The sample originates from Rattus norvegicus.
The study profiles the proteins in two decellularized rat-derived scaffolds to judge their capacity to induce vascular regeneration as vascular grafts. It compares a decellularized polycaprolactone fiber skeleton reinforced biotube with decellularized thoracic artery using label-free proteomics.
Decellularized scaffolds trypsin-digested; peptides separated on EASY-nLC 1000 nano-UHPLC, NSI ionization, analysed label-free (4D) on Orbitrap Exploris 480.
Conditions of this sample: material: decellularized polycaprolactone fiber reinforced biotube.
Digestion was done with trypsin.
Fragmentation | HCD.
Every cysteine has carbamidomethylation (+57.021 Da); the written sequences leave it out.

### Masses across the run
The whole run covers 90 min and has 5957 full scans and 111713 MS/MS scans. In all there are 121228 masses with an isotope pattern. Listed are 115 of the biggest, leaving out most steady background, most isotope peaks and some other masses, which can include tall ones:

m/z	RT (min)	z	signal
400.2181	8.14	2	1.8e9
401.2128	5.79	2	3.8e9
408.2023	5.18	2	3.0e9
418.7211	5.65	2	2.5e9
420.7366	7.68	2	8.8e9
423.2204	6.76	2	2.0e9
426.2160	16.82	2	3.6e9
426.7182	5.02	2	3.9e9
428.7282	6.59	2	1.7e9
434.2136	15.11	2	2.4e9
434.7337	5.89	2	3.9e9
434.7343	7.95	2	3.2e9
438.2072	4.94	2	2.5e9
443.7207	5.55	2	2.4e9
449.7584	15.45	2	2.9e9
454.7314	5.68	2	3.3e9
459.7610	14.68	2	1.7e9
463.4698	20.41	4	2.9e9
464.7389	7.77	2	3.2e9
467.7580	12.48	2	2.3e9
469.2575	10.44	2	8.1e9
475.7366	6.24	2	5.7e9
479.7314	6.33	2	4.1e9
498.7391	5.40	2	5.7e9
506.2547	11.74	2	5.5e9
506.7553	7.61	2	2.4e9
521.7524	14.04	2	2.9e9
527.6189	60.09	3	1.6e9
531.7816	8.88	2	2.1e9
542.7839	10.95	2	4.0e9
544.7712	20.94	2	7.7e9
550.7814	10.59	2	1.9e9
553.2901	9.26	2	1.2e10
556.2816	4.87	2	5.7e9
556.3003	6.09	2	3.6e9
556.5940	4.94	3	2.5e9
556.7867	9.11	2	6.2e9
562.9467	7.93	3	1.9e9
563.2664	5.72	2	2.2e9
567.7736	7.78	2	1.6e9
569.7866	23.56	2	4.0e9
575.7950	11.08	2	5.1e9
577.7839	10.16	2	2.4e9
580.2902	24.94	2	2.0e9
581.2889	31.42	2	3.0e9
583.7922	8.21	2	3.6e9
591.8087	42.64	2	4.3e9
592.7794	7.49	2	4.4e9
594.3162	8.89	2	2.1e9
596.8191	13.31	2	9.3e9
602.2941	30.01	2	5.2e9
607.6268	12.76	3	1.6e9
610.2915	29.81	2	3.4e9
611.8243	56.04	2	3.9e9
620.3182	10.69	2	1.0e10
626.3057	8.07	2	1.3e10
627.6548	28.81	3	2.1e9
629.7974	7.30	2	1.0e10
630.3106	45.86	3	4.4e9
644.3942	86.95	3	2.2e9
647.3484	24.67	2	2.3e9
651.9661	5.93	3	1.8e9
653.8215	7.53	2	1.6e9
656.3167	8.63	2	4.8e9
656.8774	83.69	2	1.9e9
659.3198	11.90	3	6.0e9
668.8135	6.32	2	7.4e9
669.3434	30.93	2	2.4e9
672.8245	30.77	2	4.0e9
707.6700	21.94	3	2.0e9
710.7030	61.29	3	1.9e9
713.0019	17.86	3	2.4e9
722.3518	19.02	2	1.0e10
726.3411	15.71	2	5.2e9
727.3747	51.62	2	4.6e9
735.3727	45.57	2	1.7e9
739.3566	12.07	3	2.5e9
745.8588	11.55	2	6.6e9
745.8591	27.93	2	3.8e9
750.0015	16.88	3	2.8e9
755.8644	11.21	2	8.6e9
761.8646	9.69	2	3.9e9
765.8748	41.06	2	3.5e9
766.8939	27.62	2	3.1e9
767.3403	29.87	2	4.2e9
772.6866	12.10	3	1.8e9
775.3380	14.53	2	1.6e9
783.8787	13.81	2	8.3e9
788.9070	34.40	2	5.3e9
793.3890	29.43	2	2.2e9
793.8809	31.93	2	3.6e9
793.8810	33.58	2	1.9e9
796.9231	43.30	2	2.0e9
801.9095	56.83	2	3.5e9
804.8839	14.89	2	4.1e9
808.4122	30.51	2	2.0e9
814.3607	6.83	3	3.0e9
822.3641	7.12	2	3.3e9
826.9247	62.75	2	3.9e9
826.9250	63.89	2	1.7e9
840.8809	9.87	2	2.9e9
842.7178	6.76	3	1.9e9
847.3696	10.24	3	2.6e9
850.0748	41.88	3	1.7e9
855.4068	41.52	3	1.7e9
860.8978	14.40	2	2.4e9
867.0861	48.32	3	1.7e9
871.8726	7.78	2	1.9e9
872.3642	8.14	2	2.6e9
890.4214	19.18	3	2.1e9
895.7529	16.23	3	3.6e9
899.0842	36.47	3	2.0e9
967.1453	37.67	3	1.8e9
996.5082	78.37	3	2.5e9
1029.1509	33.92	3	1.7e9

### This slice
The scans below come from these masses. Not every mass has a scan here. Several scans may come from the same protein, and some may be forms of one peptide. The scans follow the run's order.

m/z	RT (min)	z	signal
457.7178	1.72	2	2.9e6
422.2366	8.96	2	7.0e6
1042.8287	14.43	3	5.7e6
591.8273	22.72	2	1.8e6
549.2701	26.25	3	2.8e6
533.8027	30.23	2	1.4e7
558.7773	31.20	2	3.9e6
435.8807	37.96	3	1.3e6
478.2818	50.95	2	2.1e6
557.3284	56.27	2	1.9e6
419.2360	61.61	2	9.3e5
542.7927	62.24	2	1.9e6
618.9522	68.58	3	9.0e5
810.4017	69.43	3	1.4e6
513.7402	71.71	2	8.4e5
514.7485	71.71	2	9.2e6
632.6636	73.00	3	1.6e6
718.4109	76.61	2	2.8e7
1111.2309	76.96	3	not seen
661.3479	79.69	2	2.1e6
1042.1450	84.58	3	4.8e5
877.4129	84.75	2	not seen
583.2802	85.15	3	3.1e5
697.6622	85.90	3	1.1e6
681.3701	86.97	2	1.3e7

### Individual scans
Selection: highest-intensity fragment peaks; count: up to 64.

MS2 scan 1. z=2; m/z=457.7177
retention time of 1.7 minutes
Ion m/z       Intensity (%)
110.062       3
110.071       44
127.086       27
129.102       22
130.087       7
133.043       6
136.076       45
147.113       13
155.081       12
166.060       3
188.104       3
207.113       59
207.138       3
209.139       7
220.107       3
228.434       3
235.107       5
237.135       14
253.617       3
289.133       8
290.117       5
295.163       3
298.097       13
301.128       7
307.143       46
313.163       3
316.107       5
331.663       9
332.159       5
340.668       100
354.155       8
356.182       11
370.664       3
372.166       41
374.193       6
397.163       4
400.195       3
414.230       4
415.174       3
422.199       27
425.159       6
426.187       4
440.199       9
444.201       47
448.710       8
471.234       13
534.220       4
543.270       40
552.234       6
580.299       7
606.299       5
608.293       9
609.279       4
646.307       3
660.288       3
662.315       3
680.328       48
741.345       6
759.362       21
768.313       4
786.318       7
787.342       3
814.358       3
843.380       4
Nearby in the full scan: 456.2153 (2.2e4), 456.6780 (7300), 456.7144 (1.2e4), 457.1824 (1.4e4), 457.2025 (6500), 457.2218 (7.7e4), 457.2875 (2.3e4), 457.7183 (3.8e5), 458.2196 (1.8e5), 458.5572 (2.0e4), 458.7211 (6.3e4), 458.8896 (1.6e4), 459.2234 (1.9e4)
Fragment matches: 110.07 = immonium H | 129.10 = y1-H2O | 130.09 = y1-NH3 | 133.04 = immonium C(cam) | 136.08 = immonium Y | 147.11 = y1 | 207.11 = a2 | 209.14 = int. HV-CO | 235.11 = b2 | 237.14 = int. HV | 289.13 = y2-H2O | 290.12 = y2-NH3 | 298.10 = int. HC | 301.13 = int. YH | 307.14 = y2 | 340.67 = y5^2 | 354.16 = b3-H2O | 372.17 = b3 | 374.19 = int. HVH | 397.16 = int. VHC | 400.20 = int. YHV | 422.20 = y6^2 | 444.20 = y3 | 448.71 = precursor-H2O^2 | 471.23 = b4 | 534.22 = int. HVHC | 543.27 = y4 | 580.30 = a5 | 608.29 = b5 | 680.33 = y5
Shortlist:
  AYHVHCK (99%)
From: Collagen type VIII alpha 1 chain (Col8a1, D4AC70)

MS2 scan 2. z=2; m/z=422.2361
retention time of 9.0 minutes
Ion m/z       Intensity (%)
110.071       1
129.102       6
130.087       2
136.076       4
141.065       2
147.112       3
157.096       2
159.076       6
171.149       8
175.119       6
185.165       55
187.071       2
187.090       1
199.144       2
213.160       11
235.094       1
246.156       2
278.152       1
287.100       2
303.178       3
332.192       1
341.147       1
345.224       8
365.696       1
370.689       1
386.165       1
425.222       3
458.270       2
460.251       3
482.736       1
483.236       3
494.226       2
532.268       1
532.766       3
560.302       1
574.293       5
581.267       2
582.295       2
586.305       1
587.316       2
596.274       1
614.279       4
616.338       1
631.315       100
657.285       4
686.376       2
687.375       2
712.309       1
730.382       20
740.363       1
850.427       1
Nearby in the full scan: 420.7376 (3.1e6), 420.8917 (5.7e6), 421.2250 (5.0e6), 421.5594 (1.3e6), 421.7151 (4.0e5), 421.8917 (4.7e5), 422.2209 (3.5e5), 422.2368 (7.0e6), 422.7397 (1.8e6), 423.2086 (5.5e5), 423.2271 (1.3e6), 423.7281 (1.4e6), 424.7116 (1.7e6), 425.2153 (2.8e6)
Fragment matches: 129.10 = int. VG-CO | 157.10 = int. VG | 175.12 = y1 | 185.17 = a2 | 213.16 = b2 | 246.16 = y2 | 287.10 = int. GND | 345.22 = y3 | 365.70 = y7^2 | 386.17 = int. VGND | 460.25 = y4 | 574.29 = y5 | 631.32 = y6 | 730.38 = y7
Shortlist:
  LVGNDVAR (99%)
From: Lipoprotein lipase (Lpl, Q06000)

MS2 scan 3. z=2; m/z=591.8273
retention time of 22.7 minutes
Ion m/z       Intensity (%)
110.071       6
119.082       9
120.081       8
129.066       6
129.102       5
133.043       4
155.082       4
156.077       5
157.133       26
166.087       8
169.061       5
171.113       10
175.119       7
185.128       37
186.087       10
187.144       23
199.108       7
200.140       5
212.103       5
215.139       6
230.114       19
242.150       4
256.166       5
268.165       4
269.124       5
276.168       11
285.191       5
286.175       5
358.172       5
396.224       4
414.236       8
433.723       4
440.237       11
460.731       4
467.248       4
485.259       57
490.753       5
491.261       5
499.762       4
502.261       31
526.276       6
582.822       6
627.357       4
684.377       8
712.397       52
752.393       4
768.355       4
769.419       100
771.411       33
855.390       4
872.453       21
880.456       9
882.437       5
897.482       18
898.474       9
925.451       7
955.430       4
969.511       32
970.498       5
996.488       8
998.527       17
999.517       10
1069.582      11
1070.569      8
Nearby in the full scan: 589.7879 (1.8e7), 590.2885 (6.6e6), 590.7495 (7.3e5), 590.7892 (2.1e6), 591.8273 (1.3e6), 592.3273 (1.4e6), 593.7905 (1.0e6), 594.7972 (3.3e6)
Fragment matches: 155.08 = int. GP | 157.13 = a2 | 175.12 = y1 | 185.13 = b2 | 186.09 = int. QG | 212.10 = int. TQ-H2O | 230.11 = int. TQ | 268.17 = b3-H2O | 276.17 = y2 | 286.18 = b3 | 358.17 = int. ATQG | 396.22 = b4-H2O | 414.24 = b4 | 440.24 = y8-H2O^2 | 499.76 = y9^2 | 502.26 = y4 | 526.28 = y10-H2O^2 | 582.82 = precursor-H2O^2 | 712.40 = y6 | 752.39 = y7-NH3 | 769.42 = y7 | 880.46 = y8-NH3 | 897.48 = y8 | 998.53 = y9
Shortlist:
  IATQGPLPETR (99%)
From: Receptor-type tyrosine-protein phosphatase O (Ptpro, A0A8I6AS38)

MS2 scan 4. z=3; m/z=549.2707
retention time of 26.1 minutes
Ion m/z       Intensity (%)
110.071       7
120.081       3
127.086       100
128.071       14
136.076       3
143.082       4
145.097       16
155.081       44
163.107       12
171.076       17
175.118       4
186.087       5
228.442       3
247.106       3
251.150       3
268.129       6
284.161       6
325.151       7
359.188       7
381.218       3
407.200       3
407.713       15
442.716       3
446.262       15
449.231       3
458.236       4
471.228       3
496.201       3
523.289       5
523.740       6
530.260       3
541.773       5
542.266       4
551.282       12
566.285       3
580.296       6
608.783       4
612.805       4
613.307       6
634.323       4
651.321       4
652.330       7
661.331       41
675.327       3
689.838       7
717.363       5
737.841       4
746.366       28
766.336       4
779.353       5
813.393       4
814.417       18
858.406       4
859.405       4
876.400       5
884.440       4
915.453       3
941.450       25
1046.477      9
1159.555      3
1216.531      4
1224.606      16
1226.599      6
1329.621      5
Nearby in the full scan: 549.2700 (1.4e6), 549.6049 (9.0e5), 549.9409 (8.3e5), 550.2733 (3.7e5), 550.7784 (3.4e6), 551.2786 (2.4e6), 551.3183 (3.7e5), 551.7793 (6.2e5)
Fragment matches: 110.07 = immonium H | 127.09 = a2 | 143.08 = int. P(ox)G-CO | 155.08 = b2 | 171.08 = int. P(ox)G | 268.13 = b3 | 284.16 = int. P(ox)GL | 325.15 = b4 | 471.23 = y9^2 | 530.26 = y16^3 | 551.28 = int. P(ox)GPP(ox)GL | 612.81 = y12^2 | 634.32 = y6 | 661.33 = y13^2 | 689.84 = y14^2 | 746.37 = y15^2 | 941.45 = y9 | 1216.53 = b13 | 1224.61 = y12
Shortlist:
  GPP(ox)GPP(ox)GLP(ox)GHGM(ox)P(ox)GIK (40%)
From: Collagen type VIII alpha 1 chain (Col8a1, D4AC70), if the peptide is right

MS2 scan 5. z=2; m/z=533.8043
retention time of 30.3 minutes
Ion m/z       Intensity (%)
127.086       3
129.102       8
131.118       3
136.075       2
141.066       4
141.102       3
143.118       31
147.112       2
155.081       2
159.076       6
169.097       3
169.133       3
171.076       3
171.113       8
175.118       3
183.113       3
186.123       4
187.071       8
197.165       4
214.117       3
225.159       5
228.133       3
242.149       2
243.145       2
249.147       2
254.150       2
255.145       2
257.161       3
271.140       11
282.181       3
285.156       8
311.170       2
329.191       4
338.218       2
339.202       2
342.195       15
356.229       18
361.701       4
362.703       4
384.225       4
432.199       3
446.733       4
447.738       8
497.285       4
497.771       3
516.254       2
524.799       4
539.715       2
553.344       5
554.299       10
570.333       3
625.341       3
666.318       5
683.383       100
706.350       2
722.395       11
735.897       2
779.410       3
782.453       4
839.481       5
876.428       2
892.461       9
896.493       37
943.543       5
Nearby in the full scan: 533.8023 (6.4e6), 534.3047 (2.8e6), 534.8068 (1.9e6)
Fragment matches: 127.09 = int. GP-CO | 143.12 = a2 | 155.08 = int. GP | 171.08 = int. P(ox)G | 171.11 = b2 | 175.12 = y1 | 214.12 = int. GGV | 228.13 = b3 | 242.15 = int. GAL | 255.15 = y2-NH3 | 257.16 = a4 | 285.16 = b4 | 329.19 = y3 | 339.20 = int. ALGP | 342.20 = y7^2 | 356.23 = a5 | 384.23 = b5 | 524.80 = precursor-H2O^2 | 554.30 = b7 | 570.33 = y6 | 625.34 = b8 | 683.38 = y7 | 782.45 = y8 | 839.48 = y9 | 896.49 = y10
Shortlist:
  GIGGVP(ox)GALGPR (90%)
From: Collagen type VIII alpha 1 chain (Col8a1, D4AC70)

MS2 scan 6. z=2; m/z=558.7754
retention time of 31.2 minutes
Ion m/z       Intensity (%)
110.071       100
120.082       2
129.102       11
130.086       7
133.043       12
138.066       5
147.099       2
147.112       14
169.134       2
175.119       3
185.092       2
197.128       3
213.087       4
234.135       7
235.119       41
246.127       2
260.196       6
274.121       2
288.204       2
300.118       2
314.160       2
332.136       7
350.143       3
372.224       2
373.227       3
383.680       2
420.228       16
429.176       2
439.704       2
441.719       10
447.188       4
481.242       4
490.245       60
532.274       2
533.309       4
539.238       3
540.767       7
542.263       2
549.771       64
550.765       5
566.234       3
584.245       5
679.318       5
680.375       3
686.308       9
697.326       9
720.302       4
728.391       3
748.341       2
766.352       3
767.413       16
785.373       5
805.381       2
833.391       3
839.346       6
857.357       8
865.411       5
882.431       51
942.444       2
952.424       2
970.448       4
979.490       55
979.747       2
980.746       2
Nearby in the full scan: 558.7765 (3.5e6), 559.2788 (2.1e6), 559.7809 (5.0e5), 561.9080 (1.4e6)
Fragment matches: 110.07 = immonium H | 120.08 = immonium F | 133.04 = immonium C(cam) | 169.13 = int. PV-CO | 175.12 = y1 | 197.13 = int. PV | 235.12 = b2 | 314.16 = b3-H2O | 441.72 = y7^2 | 490.25 = y8^2 | 539.24 = y4 | 549.77 = precursor-H2O^2 | 686.31 = y5 | 785.37 = y6 | 865.41 = y7-NH3 | 882.43 = y7 | 979.49 = y8
Shortlist:
  HPPVFGFCR (99%)
From: a variant or close relative of Histidine-rich glycoprotein (Hrg, Q99PS8)

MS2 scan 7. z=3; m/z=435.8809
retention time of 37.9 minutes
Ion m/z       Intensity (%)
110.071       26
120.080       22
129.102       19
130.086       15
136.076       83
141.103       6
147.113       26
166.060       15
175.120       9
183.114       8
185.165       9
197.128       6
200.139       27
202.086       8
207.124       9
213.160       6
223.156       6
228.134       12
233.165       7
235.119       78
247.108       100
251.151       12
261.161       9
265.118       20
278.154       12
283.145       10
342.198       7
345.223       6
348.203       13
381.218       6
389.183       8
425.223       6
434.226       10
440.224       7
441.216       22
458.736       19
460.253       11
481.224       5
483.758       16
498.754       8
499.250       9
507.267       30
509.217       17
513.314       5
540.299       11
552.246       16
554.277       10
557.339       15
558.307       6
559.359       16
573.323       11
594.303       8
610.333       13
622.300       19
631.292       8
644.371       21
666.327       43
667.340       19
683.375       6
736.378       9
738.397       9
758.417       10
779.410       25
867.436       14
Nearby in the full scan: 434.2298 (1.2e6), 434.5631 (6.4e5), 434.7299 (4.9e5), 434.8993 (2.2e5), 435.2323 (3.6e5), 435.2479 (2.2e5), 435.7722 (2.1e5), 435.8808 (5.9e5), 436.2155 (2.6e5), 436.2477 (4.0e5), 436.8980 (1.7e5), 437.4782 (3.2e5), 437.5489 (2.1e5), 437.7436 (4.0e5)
Fragment matches: 110.07 = immonium H | 129.10 = y1-H2O | 130.09 = y1-NH3 | 136.08 = immonium Y | 147.11 = y1 | 265.12 = a2 | 278.15 = y2 | 348.20 = int. PHL | 389.18 = int. PQY | 441.22 = y3 | 458.74 = y7^2 | 498.75 = y8-NH3^2 | 507.27 = y8^2 | 509.22 = b4-H2O | 552.25 = y4-NH3 | 622.30 = b5-H2O | 666.33 = y5 | 736.38 = int. PHLPQY | 779.41 = y6
Shortlist:
  EYPHLPQYMK (99%)
From: Collagen type VIII alpha 1 chain (Col8a1, D4AC70)

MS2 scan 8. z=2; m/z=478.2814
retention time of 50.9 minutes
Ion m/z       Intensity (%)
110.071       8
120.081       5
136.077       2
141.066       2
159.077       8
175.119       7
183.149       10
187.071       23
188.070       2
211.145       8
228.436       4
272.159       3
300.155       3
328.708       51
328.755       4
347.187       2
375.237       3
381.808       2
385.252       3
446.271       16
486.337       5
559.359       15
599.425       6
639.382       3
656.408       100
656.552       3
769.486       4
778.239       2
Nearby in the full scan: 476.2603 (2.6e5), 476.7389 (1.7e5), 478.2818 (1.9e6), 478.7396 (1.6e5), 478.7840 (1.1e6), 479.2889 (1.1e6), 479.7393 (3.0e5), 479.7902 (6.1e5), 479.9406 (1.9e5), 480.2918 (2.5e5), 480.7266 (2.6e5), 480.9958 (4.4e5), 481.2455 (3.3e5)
Fragment matches: 159.08 = a2 | 175.12 = y1 | 183.15 = int. IP-CO | 187.07 = b2 | 211.15 = int. IP | 272.16 = a3 | 300.16 = b3 | 328.71 = y6^2 | 375.24 = y3 | 385.25 = y7^2 | 446.27 = y4 | 559.36 = y5 | 639.38 = y6-NH3 | 656.41 = y6 | 769.49 = y7
Shortlist:
  GEIPLASLR (99%)
From: Collagen type VIII alpha 1 chain (Col8a1, D4AC70)

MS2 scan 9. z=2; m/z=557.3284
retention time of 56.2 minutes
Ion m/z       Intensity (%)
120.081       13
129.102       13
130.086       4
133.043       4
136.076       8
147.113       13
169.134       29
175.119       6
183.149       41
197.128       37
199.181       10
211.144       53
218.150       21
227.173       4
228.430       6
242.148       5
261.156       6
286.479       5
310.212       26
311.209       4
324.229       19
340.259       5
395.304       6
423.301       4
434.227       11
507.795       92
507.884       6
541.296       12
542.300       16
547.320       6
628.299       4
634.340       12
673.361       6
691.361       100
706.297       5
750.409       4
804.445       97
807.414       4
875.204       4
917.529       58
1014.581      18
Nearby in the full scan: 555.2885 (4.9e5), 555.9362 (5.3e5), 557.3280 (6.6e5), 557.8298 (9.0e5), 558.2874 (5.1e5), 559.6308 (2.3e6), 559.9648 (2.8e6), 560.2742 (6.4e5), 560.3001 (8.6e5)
Fragment matches: 129.10 = y1-H2O | 130.09 = y1-NH3 | 147.11 = y1 | 169.13 = a2 | 183.15 = int. PL-CO | 197.13 = b2 | 199.18 = int. LI-CO | 211.14 = int. PL | 218.15 = y2 | 227.17 = int. LI | 310.21 = b3 | 324.23 = int. PLI | 395.30 = a4 | 423.30 = b4 | 434.23 = y4 | 507.80 = y10^2 | 634.34 = y6 | 691.36 = y7 | 804.45 = y8 | 917.53 = y9 | 1014.58 = y10
Shortlist:
  VPLIGSLSEAK (99%)
From: Glutaminyl-peptide cyclotransferase-like protein (Qpctl, F7FB82)

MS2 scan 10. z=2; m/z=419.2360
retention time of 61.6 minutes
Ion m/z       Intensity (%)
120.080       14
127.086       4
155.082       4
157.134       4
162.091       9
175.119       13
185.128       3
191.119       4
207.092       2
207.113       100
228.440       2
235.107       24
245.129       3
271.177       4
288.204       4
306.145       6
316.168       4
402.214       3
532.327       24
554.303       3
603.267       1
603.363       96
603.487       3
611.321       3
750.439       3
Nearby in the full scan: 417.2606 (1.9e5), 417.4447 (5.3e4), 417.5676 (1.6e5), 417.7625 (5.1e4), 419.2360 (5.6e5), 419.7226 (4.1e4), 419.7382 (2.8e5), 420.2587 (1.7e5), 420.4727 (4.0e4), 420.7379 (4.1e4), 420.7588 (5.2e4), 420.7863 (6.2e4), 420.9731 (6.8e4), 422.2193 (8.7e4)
Fragment matches: 120.08 = immonium F | 157.13 = int. AL-CO | 175.12 = y1 | 185.13 = int. AL | 207.11 = a2 | 235.11 = b2 | 245.13 = int. LM | 271.18 = y2-NH3 | 288.20 = y2 | 306.15 = b3 | 316.17 = int. ALM | 402.21 = y3-NH3 | 532.33 = y4 | 603.36 = y5 | 750.44 = y6
Shortlist:
  SFALMLR (98%)
From: Spectrin repeat containing, nuclear envelope family member 3 (Syne3, A0ABK0KWW8)

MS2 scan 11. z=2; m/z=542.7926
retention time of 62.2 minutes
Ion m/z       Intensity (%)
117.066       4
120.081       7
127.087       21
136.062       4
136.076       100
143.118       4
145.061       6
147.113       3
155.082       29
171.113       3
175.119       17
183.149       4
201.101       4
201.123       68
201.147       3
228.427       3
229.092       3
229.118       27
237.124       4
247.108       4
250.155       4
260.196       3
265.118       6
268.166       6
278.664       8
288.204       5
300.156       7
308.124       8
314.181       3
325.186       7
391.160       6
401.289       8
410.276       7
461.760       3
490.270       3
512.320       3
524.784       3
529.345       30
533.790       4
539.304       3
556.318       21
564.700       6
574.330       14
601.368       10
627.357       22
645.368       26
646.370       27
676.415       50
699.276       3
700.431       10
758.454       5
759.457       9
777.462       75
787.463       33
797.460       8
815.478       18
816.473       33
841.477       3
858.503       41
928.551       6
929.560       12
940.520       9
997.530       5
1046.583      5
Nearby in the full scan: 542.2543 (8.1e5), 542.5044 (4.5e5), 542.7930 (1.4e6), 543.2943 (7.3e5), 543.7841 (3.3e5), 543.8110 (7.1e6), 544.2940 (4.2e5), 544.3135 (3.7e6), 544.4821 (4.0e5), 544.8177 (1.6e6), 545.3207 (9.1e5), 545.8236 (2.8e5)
Fragment matches: 117.07 = a2 | 120.08 = immonium F | 136.08 = immonium Y | 145.06 = b2 | 175.12 = y1 | 288.20 = y2 | 308.12 = b3 | 391.16 = b4-H2O | 401.29 = y3 | 461.76 = y7-H2O^2 | 490.27 = y8-H2O^2 | 512.32 = y4-NH3 | 529.35 = y4 | 533.79 = precursor-H2O^2 | 676.42 = y5 | 759.46 = y6-H2O | 777.46 = y6 | 940.52 = y7
Shortlist:
  SGYTFQLLR (99%)
From: Histidine-rich glycoprotein (Hrg, Q99PS8)

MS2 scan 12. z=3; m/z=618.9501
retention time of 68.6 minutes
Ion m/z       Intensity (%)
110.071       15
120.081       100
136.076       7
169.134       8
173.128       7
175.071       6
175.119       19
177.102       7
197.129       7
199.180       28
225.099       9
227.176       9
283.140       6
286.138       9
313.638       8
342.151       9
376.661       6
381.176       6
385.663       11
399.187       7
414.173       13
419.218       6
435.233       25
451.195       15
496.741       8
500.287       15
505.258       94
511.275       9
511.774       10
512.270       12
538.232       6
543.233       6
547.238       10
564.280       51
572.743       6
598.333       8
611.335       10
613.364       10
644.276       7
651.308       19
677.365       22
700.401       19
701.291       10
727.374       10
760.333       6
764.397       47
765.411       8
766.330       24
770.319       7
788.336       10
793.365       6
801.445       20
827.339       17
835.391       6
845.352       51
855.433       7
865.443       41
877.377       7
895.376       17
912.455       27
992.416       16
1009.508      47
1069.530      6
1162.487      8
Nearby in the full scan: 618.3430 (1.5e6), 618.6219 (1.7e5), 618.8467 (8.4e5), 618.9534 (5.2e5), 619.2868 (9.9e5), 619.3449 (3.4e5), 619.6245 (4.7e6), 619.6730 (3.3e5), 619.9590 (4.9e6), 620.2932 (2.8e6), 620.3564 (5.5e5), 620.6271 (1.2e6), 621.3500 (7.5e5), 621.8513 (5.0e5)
Fragment matches: 120.08 = immonium F | 136.08 = immonium Y | 175.07 = a2 | 175.12 = y1 | 381.18 = b4-H2O | 399.19 = b4 | 435.23 = y3 | 512.27 = b5 | 564.28 = y4 | 611.34 = b6 | 651.31 = y5 | 766.33 = y6 | 895.38 = y7
Shortlist:
  DSPVLVDSFEDSEPYR (99%)
From: Histidine-rich glycoprotein (Hrg, Q99PS8)

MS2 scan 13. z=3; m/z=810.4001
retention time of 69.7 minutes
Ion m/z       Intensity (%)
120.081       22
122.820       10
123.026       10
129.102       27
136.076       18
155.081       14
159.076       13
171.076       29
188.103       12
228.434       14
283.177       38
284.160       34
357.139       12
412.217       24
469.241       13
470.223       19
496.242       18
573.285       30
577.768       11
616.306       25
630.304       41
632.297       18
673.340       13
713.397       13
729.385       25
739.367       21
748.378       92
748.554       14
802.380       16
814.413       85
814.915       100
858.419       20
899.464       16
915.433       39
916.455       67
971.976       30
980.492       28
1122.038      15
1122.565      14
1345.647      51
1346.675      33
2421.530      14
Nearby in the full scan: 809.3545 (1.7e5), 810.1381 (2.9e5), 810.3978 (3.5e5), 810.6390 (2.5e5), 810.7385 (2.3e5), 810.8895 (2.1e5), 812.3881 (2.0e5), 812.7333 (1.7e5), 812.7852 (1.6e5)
Fragment matches: 120.08 = immonium F | 155.08 = int. PG | 159.08 = a2 | 171.08 = int. P(ox)G | 283.18 = int. PGK | 284.16 = int. P(ox)GL | 357.14 = b4 | 412.22 = int. P(ox)GLQ | 469.24 = int. P(ox)GLQG | 470.22 = b5 | 573.29 = y5 | 616.31 = int. P(ox)GLQGF | 630.30 = y6 | 673.34 = y13^2 | 729.39 = y7 | 748.38 = y22^3 | 802.38 = b8 | 814.41 = y16^2 | 814.92 = y16^2 M+1 | 858.42 = y8 | 915.43 = y9 | 916.46 = y18^2 | 971.98 = y19-NH3^2 | 980.49 = y19^2 | 1345.65 = y13
Shortlist:
  GEP(ox)GLQGFPGKP(ox)GFLGEVGPP(ox)GMR (35%)
From: Collagen type VIII alpha 1 chain (Col8a1, D4AC70), if the peptide is right

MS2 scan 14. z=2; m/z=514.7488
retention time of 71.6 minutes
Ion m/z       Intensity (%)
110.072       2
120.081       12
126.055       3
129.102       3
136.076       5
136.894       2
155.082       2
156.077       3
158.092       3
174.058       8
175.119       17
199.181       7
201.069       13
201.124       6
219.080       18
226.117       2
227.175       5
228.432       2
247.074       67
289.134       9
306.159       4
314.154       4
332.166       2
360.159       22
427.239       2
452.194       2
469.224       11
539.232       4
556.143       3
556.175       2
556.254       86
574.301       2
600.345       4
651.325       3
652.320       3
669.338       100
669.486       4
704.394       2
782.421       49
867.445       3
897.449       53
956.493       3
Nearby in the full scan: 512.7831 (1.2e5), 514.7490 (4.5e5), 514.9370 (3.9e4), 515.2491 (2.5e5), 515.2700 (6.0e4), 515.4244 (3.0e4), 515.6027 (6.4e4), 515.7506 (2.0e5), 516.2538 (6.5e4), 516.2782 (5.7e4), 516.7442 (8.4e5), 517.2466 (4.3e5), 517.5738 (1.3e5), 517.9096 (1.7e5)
Fragment matches: 136.08 = immonium Y | 158.09 = y1-NH3 | 175.12 = y1 | 199.18 = int. IL-CO | 201.12 = int. LS | 219.08 = a2 | 227.18 = int. IL | 247.07 = b2 | 289.13 = y2-NH3 | 306.16 = y2 | 332.17 = a3 | 360.16 = b3 | 452.19 = y3-NH3 | 469.22 = y3 | 539.23 = y4-NH3 | 556.25 = y4 | 651.33 = y5-H2O | 669.34 = y5 | 782.42 = y6 | 897.45 = y7
Shortlist:
  MDILSYMR (99%)
From: Glutathione peroxidase 3 (Gpx3, P23764)

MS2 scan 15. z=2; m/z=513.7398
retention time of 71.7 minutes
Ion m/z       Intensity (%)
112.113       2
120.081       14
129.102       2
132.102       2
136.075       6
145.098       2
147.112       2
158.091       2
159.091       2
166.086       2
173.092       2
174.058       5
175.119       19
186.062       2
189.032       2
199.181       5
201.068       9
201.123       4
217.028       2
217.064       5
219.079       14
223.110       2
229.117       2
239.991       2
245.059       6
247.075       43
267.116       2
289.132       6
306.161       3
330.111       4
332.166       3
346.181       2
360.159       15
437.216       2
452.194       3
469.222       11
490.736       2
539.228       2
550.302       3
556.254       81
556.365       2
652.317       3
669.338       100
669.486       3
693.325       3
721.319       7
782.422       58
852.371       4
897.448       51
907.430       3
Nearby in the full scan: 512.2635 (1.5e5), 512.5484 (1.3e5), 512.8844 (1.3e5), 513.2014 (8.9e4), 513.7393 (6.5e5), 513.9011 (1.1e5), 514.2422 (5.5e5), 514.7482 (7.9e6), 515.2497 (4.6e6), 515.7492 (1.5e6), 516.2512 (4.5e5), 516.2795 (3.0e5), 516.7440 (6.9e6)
Against scan 14, this peptide measures about 2.02 Da lighter. Shared peaks include that scan's y1, y2, y3, y4, y5 and y6. Shifted by that mass: scan 14's b2 to 245.06.
Fragment matches: 136.08 = immonium Y | 158.09 = y1-NH3 | 175.12 = y1 | 201.12 = int. LS | 217.06 = a2 | 245.06 = b2 | 289.13 = y2-NH3 | 306.16 = y2 | 452.19 = y3-NH3 | 469.22 = y3 | 539.23 = y4-NH3 | 556.25 = y4 | 652.32 = y5-NH3 | 669.34 = y5 | 693.33 = a6 | 721.32 = b6 | 782.42 = y6
Shortlist:
  M(ox)D(-h2o)ILSYMR (90%)
From: Glutathione peroxidase 3 (Gpx3, P23764)

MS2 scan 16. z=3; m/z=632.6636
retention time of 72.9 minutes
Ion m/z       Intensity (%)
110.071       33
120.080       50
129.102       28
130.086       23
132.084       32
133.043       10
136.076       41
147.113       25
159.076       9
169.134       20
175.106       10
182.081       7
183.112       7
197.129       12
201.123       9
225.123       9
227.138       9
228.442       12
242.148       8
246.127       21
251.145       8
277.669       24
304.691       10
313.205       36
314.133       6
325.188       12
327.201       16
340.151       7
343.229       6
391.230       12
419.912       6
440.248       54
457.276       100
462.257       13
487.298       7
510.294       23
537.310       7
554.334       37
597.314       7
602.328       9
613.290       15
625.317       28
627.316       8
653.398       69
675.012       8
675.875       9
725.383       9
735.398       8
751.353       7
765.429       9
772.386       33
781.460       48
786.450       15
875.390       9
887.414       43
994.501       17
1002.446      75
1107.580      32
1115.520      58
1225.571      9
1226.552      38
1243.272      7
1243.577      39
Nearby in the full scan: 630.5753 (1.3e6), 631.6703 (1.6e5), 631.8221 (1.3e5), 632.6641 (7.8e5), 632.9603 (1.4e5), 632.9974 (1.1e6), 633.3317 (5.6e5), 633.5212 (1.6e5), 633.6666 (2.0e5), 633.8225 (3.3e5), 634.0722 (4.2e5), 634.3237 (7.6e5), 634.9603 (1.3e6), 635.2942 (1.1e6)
Fragment matches: 120.08 = immonium F | 129.10 = y1-H2O | 130.09 = y1-NH3 | 136.08 = immonium Y | 147.11 = y1 | 169.13 = int. PV-CO | 197.13 = int. PV | 242.15 = int. QL | 277.67 = b5^2 | 325.19 = int. PVQ | 327.20 = b6^2 | 343.23 = b3 | 391.23 = b7^2 | 440.25 = b4-NH3 | 457.28 = b4 | 510.29 = y4 | 537.31 = b5-NH3 | 554.33 = b5 | 613.29 = y10-H2O^2 | 625.32 = y5 | 653.40 = b6 | 772.39 = y6 | 781.46 = b7 | 887.41 = y7 | 1002.45 = y8 | 1107.58 = b10-NH3 | 1115.52 = y9 | 1225.57 = y10-H2O | 1226.55 = y10-NH3 | 1243.58 = y10
Shortlist:
  KLTNPVQLDDFDSYIK (99%)
From: Receptor-type tyrosine-protein phosphatase O (Ptpro, A0A8I6AS38)

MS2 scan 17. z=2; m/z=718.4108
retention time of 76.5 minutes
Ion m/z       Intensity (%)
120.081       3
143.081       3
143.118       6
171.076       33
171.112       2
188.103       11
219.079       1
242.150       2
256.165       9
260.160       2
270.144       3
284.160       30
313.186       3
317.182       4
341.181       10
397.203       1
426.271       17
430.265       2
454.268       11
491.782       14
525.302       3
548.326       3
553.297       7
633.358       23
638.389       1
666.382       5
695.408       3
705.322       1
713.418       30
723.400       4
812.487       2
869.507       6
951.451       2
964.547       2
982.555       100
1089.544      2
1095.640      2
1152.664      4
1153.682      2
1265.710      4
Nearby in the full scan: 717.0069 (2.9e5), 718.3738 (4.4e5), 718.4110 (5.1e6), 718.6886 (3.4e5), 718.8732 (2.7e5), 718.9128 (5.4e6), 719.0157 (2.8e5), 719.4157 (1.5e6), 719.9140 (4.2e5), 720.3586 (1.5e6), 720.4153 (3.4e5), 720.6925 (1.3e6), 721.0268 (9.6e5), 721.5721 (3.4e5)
Fragment matches: 143.08 = int. P(ox)G-CO | 143.12 = a2 | 171.08 = int. P(ox)G | 171.11 = b2 | 242.15 = y2-H2O | 256.17 = a3 | 260.16 = y2 | 270.14 = int. P(ox)GV | 284.16 = b3 | 313.19 = a4 | 317.18 = y3 | 341.18 = b4 | 426.27 = a5 | 430.27 = y4 | 454.27 = b5 | 491.78 = y10^2 | 548.33 = y11^2 | 553.30 = int. P(ox)GLP(ox)GV | 633.36 = y13^2 | 695.41 = a8 | 713.42 = y7 | 723.40 = b8 | 812.49 = y8 | 869.51 = y9 | 982.56 = y10 | 1095.64 = y11 | 1152.66 = y12 | 1265.71 = y13
Shortlist:
  GLP(ox)GLP(ox)GVP(ox)GLLGP(ox)K (75%)
From: Collagen type VIII alpha 1 chain (Col8a1, D4AC70), if the peptide is right

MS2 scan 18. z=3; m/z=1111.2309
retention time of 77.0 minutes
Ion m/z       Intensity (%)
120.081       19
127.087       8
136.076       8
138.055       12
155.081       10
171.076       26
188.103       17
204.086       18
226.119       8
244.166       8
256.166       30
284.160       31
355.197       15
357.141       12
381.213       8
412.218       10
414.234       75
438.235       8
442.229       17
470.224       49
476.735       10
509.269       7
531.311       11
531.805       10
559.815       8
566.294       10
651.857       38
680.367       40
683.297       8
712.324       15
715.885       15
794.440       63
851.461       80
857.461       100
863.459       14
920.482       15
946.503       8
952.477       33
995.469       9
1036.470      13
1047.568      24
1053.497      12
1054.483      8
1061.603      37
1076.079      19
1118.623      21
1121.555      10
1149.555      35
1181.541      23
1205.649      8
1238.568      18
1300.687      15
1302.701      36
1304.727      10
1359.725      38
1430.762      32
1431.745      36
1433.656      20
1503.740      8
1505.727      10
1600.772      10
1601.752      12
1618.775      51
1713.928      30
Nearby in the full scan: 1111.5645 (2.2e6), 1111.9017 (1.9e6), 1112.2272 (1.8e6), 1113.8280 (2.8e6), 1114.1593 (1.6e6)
Fragment matches: 127.09 = int. GP-CO | 155.08 = int. GP | 171.08 = int. P(ox)G | 226.12 = int. AGP | 244.17 = y2 | 284.16 = y3-NH3 | 355.20 = int. P(ox)GIA | 357.14 = b4 | 381.21 = int. PP(ox)GI | 412.22 = int. P(ox)GIAG | 414.23 = y4 | 442.23 = a5 | 470.22 = b5 | 509.27 = int. P(ox)GIAGP | 531.31 = y11^2 | 559.82 = y12^2 | 651.86 = y14^2 | 680.37 = y15^2 | 715.89 = y16^2 | 794.44 = y8 | 851.46 = y9 | 857.46 = y19^2 | 1036.47 = b11-NH3 | 1047.57 = y23^2 | 1053.50 = b11 | 1061.60 = y11 | 1076.08 = y24^2 | 1118.62 = y12 | 1181.54 = b12 | 1205.65 = y13 | 1238.57 = b13 | 1302.70 = y14 | 1359.73 = y15 | 1430.76 = y16 | 1431.75 = y31^2 | 1600.77 = b17-H2O | 1601.75 = b17-NH3 | 1618.78 = b17 | 1713.93 = y19
Shortlist:
  GEP(ox)GIP(ox)GDQGLQGPP(ox)GIP(ox)GIAGPSGPIGPP(ox)GIP(ox)GPK (35%)
From: Collagen type VIII alpha 1 chain (Col8a1, D4AC70), if the peptide is right

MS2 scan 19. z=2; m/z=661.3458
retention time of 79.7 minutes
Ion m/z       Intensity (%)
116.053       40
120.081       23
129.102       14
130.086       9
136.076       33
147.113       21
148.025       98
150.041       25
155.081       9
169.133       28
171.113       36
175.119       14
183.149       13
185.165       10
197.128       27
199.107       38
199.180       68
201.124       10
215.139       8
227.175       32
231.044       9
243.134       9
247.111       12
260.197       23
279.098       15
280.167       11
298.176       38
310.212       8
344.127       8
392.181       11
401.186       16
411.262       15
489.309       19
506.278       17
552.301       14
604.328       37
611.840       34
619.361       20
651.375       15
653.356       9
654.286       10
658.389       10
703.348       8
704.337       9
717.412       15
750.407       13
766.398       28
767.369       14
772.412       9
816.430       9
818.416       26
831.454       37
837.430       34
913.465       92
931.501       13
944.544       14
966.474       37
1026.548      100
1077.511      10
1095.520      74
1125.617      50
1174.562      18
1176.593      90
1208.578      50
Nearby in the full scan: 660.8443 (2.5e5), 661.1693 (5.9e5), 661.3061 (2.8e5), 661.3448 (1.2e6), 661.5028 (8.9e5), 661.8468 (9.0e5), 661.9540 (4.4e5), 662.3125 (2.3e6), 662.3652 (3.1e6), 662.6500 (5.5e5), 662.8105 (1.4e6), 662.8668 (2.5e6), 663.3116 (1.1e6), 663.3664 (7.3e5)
Fragment matches: 175.12 = y1 | 199.18 = a2 | 227.18 = b2 | 506.28 = y4 | 619.36 = y5 | 750.41 = y6 | 816.43 = b7 | 837.43 = y7 | 966.47 = y8 | 1077.51 = y9-H2O | 1095.52 = y9
Shortlist:
  LLEESMLSLMR (99%)
From: Spectrin repeat containing, nuclear envelope family member 3 (Syne3, A0ABK0KWW8)

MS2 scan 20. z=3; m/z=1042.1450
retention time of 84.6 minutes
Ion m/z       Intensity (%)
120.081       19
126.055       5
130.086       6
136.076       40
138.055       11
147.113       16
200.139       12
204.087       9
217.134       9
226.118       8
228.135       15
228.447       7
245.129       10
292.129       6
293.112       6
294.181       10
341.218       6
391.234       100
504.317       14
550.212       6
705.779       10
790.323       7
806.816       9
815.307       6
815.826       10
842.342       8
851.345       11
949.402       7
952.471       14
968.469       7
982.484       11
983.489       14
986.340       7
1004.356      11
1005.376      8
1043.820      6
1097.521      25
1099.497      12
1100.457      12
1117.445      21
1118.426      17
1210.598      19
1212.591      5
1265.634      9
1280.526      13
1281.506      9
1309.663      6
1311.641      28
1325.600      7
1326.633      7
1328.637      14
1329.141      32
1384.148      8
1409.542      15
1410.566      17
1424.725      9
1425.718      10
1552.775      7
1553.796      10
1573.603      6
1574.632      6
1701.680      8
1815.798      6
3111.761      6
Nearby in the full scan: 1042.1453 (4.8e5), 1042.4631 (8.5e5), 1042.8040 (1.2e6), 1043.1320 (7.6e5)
Fragment matches: 120.08 = immonium F | 130.09 = y1-NH3 | 136.08 = immonium Y | 147.11 = y1 | 217.13 = int. PF-CO | 245.13 = int. PF | 292.13 = int. YGA | 293.11 = int. YE | 294.18 = y2 | 391.23 = y3 | 504.32 = y4 | 550.21 = b11-H2O^2 | 815.31 = b15^2 | 982.48 = y8 | 986.34 = b10-H2O | 1004.36 = b10 | 1097.52 = y9 | 1100.46 = b21^2 | 1117.45 = b11 | 1210.60 = y10 | 1311.64 = y11 | 1409.54 = b13 | 1424.73 = y12 | 1425.72 = y12 M+1 | 1552.78 = y14
Shortlist:
  TDCHGGMSGTIYEYGALTIDGEEYIPFK (90%)
From: Glutathione peroxidase 3 (Gpx3, P23764)

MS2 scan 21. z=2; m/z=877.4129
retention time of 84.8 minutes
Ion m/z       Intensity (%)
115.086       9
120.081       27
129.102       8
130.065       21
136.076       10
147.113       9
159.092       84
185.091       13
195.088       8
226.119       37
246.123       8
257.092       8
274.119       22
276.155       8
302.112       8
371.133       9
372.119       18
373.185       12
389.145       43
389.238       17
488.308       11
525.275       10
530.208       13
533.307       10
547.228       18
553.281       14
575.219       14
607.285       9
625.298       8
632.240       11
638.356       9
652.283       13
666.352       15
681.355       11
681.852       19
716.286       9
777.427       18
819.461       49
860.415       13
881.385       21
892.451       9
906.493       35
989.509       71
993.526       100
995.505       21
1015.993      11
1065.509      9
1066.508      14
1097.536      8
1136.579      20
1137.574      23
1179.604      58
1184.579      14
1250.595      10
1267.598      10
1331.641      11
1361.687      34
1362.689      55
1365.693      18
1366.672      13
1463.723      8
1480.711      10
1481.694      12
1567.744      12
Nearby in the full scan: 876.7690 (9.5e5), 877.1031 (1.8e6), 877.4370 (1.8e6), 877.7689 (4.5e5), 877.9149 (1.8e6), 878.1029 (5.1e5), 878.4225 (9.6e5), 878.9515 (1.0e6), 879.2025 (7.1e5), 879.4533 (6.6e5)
Fragment matches: 120.08 = immonium F | 129.10 = y1-H2O | 147.11 = y1 | 159.09 = immonium W | 185.09 = int. SP | 246.12 = a2 | 274.12 = b2 | 276.16 = y2 | 302.11 = int. DW | 371.13 = b3-H2O | 389.15 = b3 | 389.24 = y3 | 488.31 = y4 | 547.23 = int. WWSS | 819.46 = y7 | 906.49 = y8 | 993.53 = y9 | 1179.60 = y10 | 1365.69 = y11 | 1480.71 = y12 | 1567.74 = y13
Shortlist:
  WSDWWSSPSFVIEK (99%)
From: Lipoprotein lipase (Lpl, Q06000)

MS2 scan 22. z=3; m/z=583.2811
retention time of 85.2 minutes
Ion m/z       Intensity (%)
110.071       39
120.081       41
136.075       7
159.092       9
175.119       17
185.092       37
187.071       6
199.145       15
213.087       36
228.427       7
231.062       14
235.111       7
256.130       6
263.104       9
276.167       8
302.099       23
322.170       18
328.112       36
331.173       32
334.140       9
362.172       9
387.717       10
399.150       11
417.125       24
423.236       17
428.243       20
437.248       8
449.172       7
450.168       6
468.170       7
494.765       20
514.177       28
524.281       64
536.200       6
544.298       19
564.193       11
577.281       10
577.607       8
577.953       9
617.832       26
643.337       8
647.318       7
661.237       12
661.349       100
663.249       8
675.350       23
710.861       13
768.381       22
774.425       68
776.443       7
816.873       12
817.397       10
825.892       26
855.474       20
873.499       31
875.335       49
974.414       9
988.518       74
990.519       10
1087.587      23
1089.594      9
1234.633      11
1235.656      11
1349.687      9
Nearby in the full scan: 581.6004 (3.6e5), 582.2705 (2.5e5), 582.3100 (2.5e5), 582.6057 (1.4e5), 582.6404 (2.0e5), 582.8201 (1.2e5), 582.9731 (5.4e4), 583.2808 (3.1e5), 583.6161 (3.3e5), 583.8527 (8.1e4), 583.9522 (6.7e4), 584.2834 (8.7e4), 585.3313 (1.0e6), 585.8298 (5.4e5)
Fragment matches: 110.07 = immonium H | 120.08 = immonium F | 175.12 = y1 | 185.09 = a2 | 187.07 = int. DA | 213.09 = b2 | 231.06 = int. DD | 263.10 = int. DF | 276.17 = y2 | 302.10 = int. DDA | 322.17 = y5-H2O^2 | 328.11 = b3 | 331.17 = y5^2 | 334.14 = int. ADF | 362.17 = int. DFV | 387.72 = y6^2 | 399.15 = b4 | 417.13 = int. DDAD | 423.24 = y3 | 428.24 = y7-H2O^2 | 437.25 = y7^2 | 494.77 = y8^2 | 514.18 = b5 | 524.28 = y4 | 544.30 = y9^2 | 577.28 = precursor-H2O^3 | 577.61 = precursor-NH3^3 | 617.83 = y10^2 | 643.34 = y5-H2O | 661.24 = b6 | 661.35 = y5 | 675.35 = y11^2 | 710.86 = y12^2 | 768.38 = y13^2 | 774.43 = y6 | 816.87 = y14-H2O^2 | 825.89 = y14^2 | 855.47 = y7-H2O | 873.50 = y7 | 875.34 = b8 | 974.41 = b9 | 988.52 = y8 | 1087.59 = y9 | 1349.69 = y11
Shortlist:
  PDDADFVDVLHTFTR (99%)
From: Lipoprotein lipase (Lpl, Q06000)

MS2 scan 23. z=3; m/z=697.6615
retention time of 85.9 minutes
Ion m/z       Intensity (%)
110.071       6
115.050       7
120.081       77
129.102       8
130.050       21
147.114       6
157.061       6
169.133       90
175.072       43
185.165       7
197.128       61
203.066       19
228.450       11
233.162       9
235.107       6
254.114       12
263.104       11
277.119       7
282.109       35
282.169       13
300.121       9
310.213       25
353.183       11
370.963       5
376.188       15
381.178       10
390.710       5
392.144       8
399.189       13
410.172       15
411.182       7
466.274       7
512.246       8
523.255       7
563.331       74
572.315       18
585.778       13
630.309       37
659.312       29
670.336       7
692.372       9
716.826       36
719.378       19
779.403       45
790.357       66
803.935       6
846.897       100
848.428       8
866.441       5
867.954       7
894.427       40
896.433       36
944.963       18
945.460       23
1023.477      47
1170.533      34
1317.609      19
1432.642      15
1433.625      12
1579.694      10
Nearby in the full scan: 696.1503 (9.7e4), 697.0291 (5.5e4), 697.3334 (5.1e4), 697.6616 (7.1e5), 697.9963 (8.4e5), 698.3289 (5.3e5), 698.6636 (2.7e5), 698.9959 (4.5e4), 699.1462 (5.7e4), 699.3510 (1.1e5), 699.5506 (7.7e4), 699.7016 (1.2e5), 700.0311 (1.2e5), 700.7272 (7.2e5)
Fragment matches: 120.08 = immonium F | 129.10 = y1-H2O | 147.11 = y1 | 169.13 = int. PV-CO | 175.07 = a2 | 197.13 = int. PV | 203.07 = b2 | 235.11 = int. FD-CO | 263.10 = int. FD | 277.12 = int. FE | 282.11 = b3-H2O | 282.17 = y4^2 | 300.12 = b3 | 310.21 = int. PVL | 376.19 = int. LFD | 381.18 = b4-H2O | 392.14 = int. FED | 399.19 = b4 | 410.17 = int. FDF | 466.27 = y3 | 512.25 = y8^2 | 523.26 = int. LFDF | 563.33 = y4 | 585.78 = y9^2 | 630.31 = y15^3 | 659.31 = y10^2 | 692.37 = y5 | 716.83 = y11^2 | 719.38 = int. PVLFDF | 779.40 = y6 | 790.36 = y12^2 | 846.90 = y13^2 | 894.43 = y7 | 896.43 = y14^2 | 944.96 = y15^2 | 945.46 = y15^2 M+1 | 1023.48 = y8 | 1170.53 = y9 | 1317.61 = y10 | 1432.64 = y11 | 1579.69 = y12
Shortlist:
  DSPVLFDFFEDSEPYRK (99%)
From: a variant or close relative of Histidine-rich glycoprotein (Hrg, Q99PS8)

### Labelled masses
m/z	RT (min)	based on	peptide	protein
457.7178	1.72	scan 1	AYHVHCK	Col8a1
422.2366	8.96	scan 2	LVGNDVAR	Lpl
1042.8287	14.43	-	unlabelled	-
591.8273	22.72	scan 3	IATQGPLPETR	Ptpro
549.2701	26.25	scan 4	GPP(ox)GPP(ox)GLP(ox)GHGM(ox)P(ox)GIK (only a guess)	Col8a1, if the peptide is right
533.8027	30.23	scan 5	GIGGVP(ox)GALGPR	Col8a1
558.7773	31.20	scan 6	HPPVFGFCR	a variant or close relative of Hrg
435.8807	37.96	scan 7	EYPHLPQYMK	Col8a1
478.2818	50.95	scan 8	GEIPLASLR	Col8a1
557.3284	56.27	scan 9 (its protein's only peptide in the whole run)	VPLIGSLSEAK	Qpctl (rests on one peptide)
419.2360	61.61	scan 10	SFALMLR	Syne3
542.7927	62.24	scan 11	SGYTFQLLR	Hrg
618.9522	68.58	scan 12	DSPVLVDSFEDSEPYR	Hrg
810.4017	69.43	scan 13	GEP(ox)GLQGFPGKP(ox)GFLGEVGPP(ox)GMR (only a guess)	Col8a1, if the peptide is right
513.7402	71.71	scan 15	M(ox)D(-h2o)ILSYMR	Gpx3
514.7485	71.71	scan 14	MDILSYMR	Gpx3
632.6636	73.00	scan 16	KLTNPVQLDDFDSYIK	Ptpro
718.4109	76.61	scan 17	GLP(ox)GLP(ox)GVP(ox)GLLGP(ox)K (uncertain)	Col8a1, if the peptide is right
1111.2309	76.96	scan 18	GEP(ox)GIP(ox)GDQGLQGPP(ox)GIP(ox)GIAGPSGPIGPP(ox)GIP(ox)GPK (only a guess)	Col8a1, if the peptide is right
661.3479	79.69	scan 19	LLEESMLSLMR	Syne3
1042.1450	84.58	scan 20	TDCHGGMSGTIYEYGALTIDGEEYIPFK	Gpx3
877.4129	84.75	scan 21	WSDWWSSPSFVIEK	Lpl
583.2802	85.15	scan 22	PDDADFVDVLHTFTR	Lpl
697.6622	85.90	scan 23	DSPVLFDFFEDSEPYRK	a variant or close relative of Hrg
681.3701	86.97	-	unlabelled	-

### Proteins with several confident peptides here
- Scans 1, 5, 7 and 8: 4 peptides of Collagen type VIII alpha 1 chain (Col8a1, D4AC70). These scans cover residues 82-91, 110-118, 364-375 and 625-631 of its 705 residues. Scans 4, 13, 17 and 18 may belong here too.
- Scans 2, 21 and 22: 3 peptides of Lipoprotein lipase (Lpl, Q06000). These scans cover residues 130-137, 200-214 and 417-430 of its 474 residues.
- Scans 3 and 16: 2 peptides of Receptor-type tyrosine-protein phosphatase O (Ptpro, A0A8I6AS38). These scans cover residues 913-928 and 1008-1018 of its 1216 residues.
- Scans 6, 11, 12 and 23: 4 peptides of Histidine-rich glycoprotein (Hrg, Q99PS8) or of its close relatives.
- Scans 10 and 19: 2 peptides of Spectrin repeat containing, nuclear envelope family member 3 (Syne3, A0ABK0KWW8). These scans cover residues 774-784 and 996-1002 of its 1009 residues.
- Scans 14, 15 and 20: 2 peptides of Glutathione peroxidase 3 (Gpx3, P23764). These scans cover residues 30-57 and 209-216 of its 226 residues.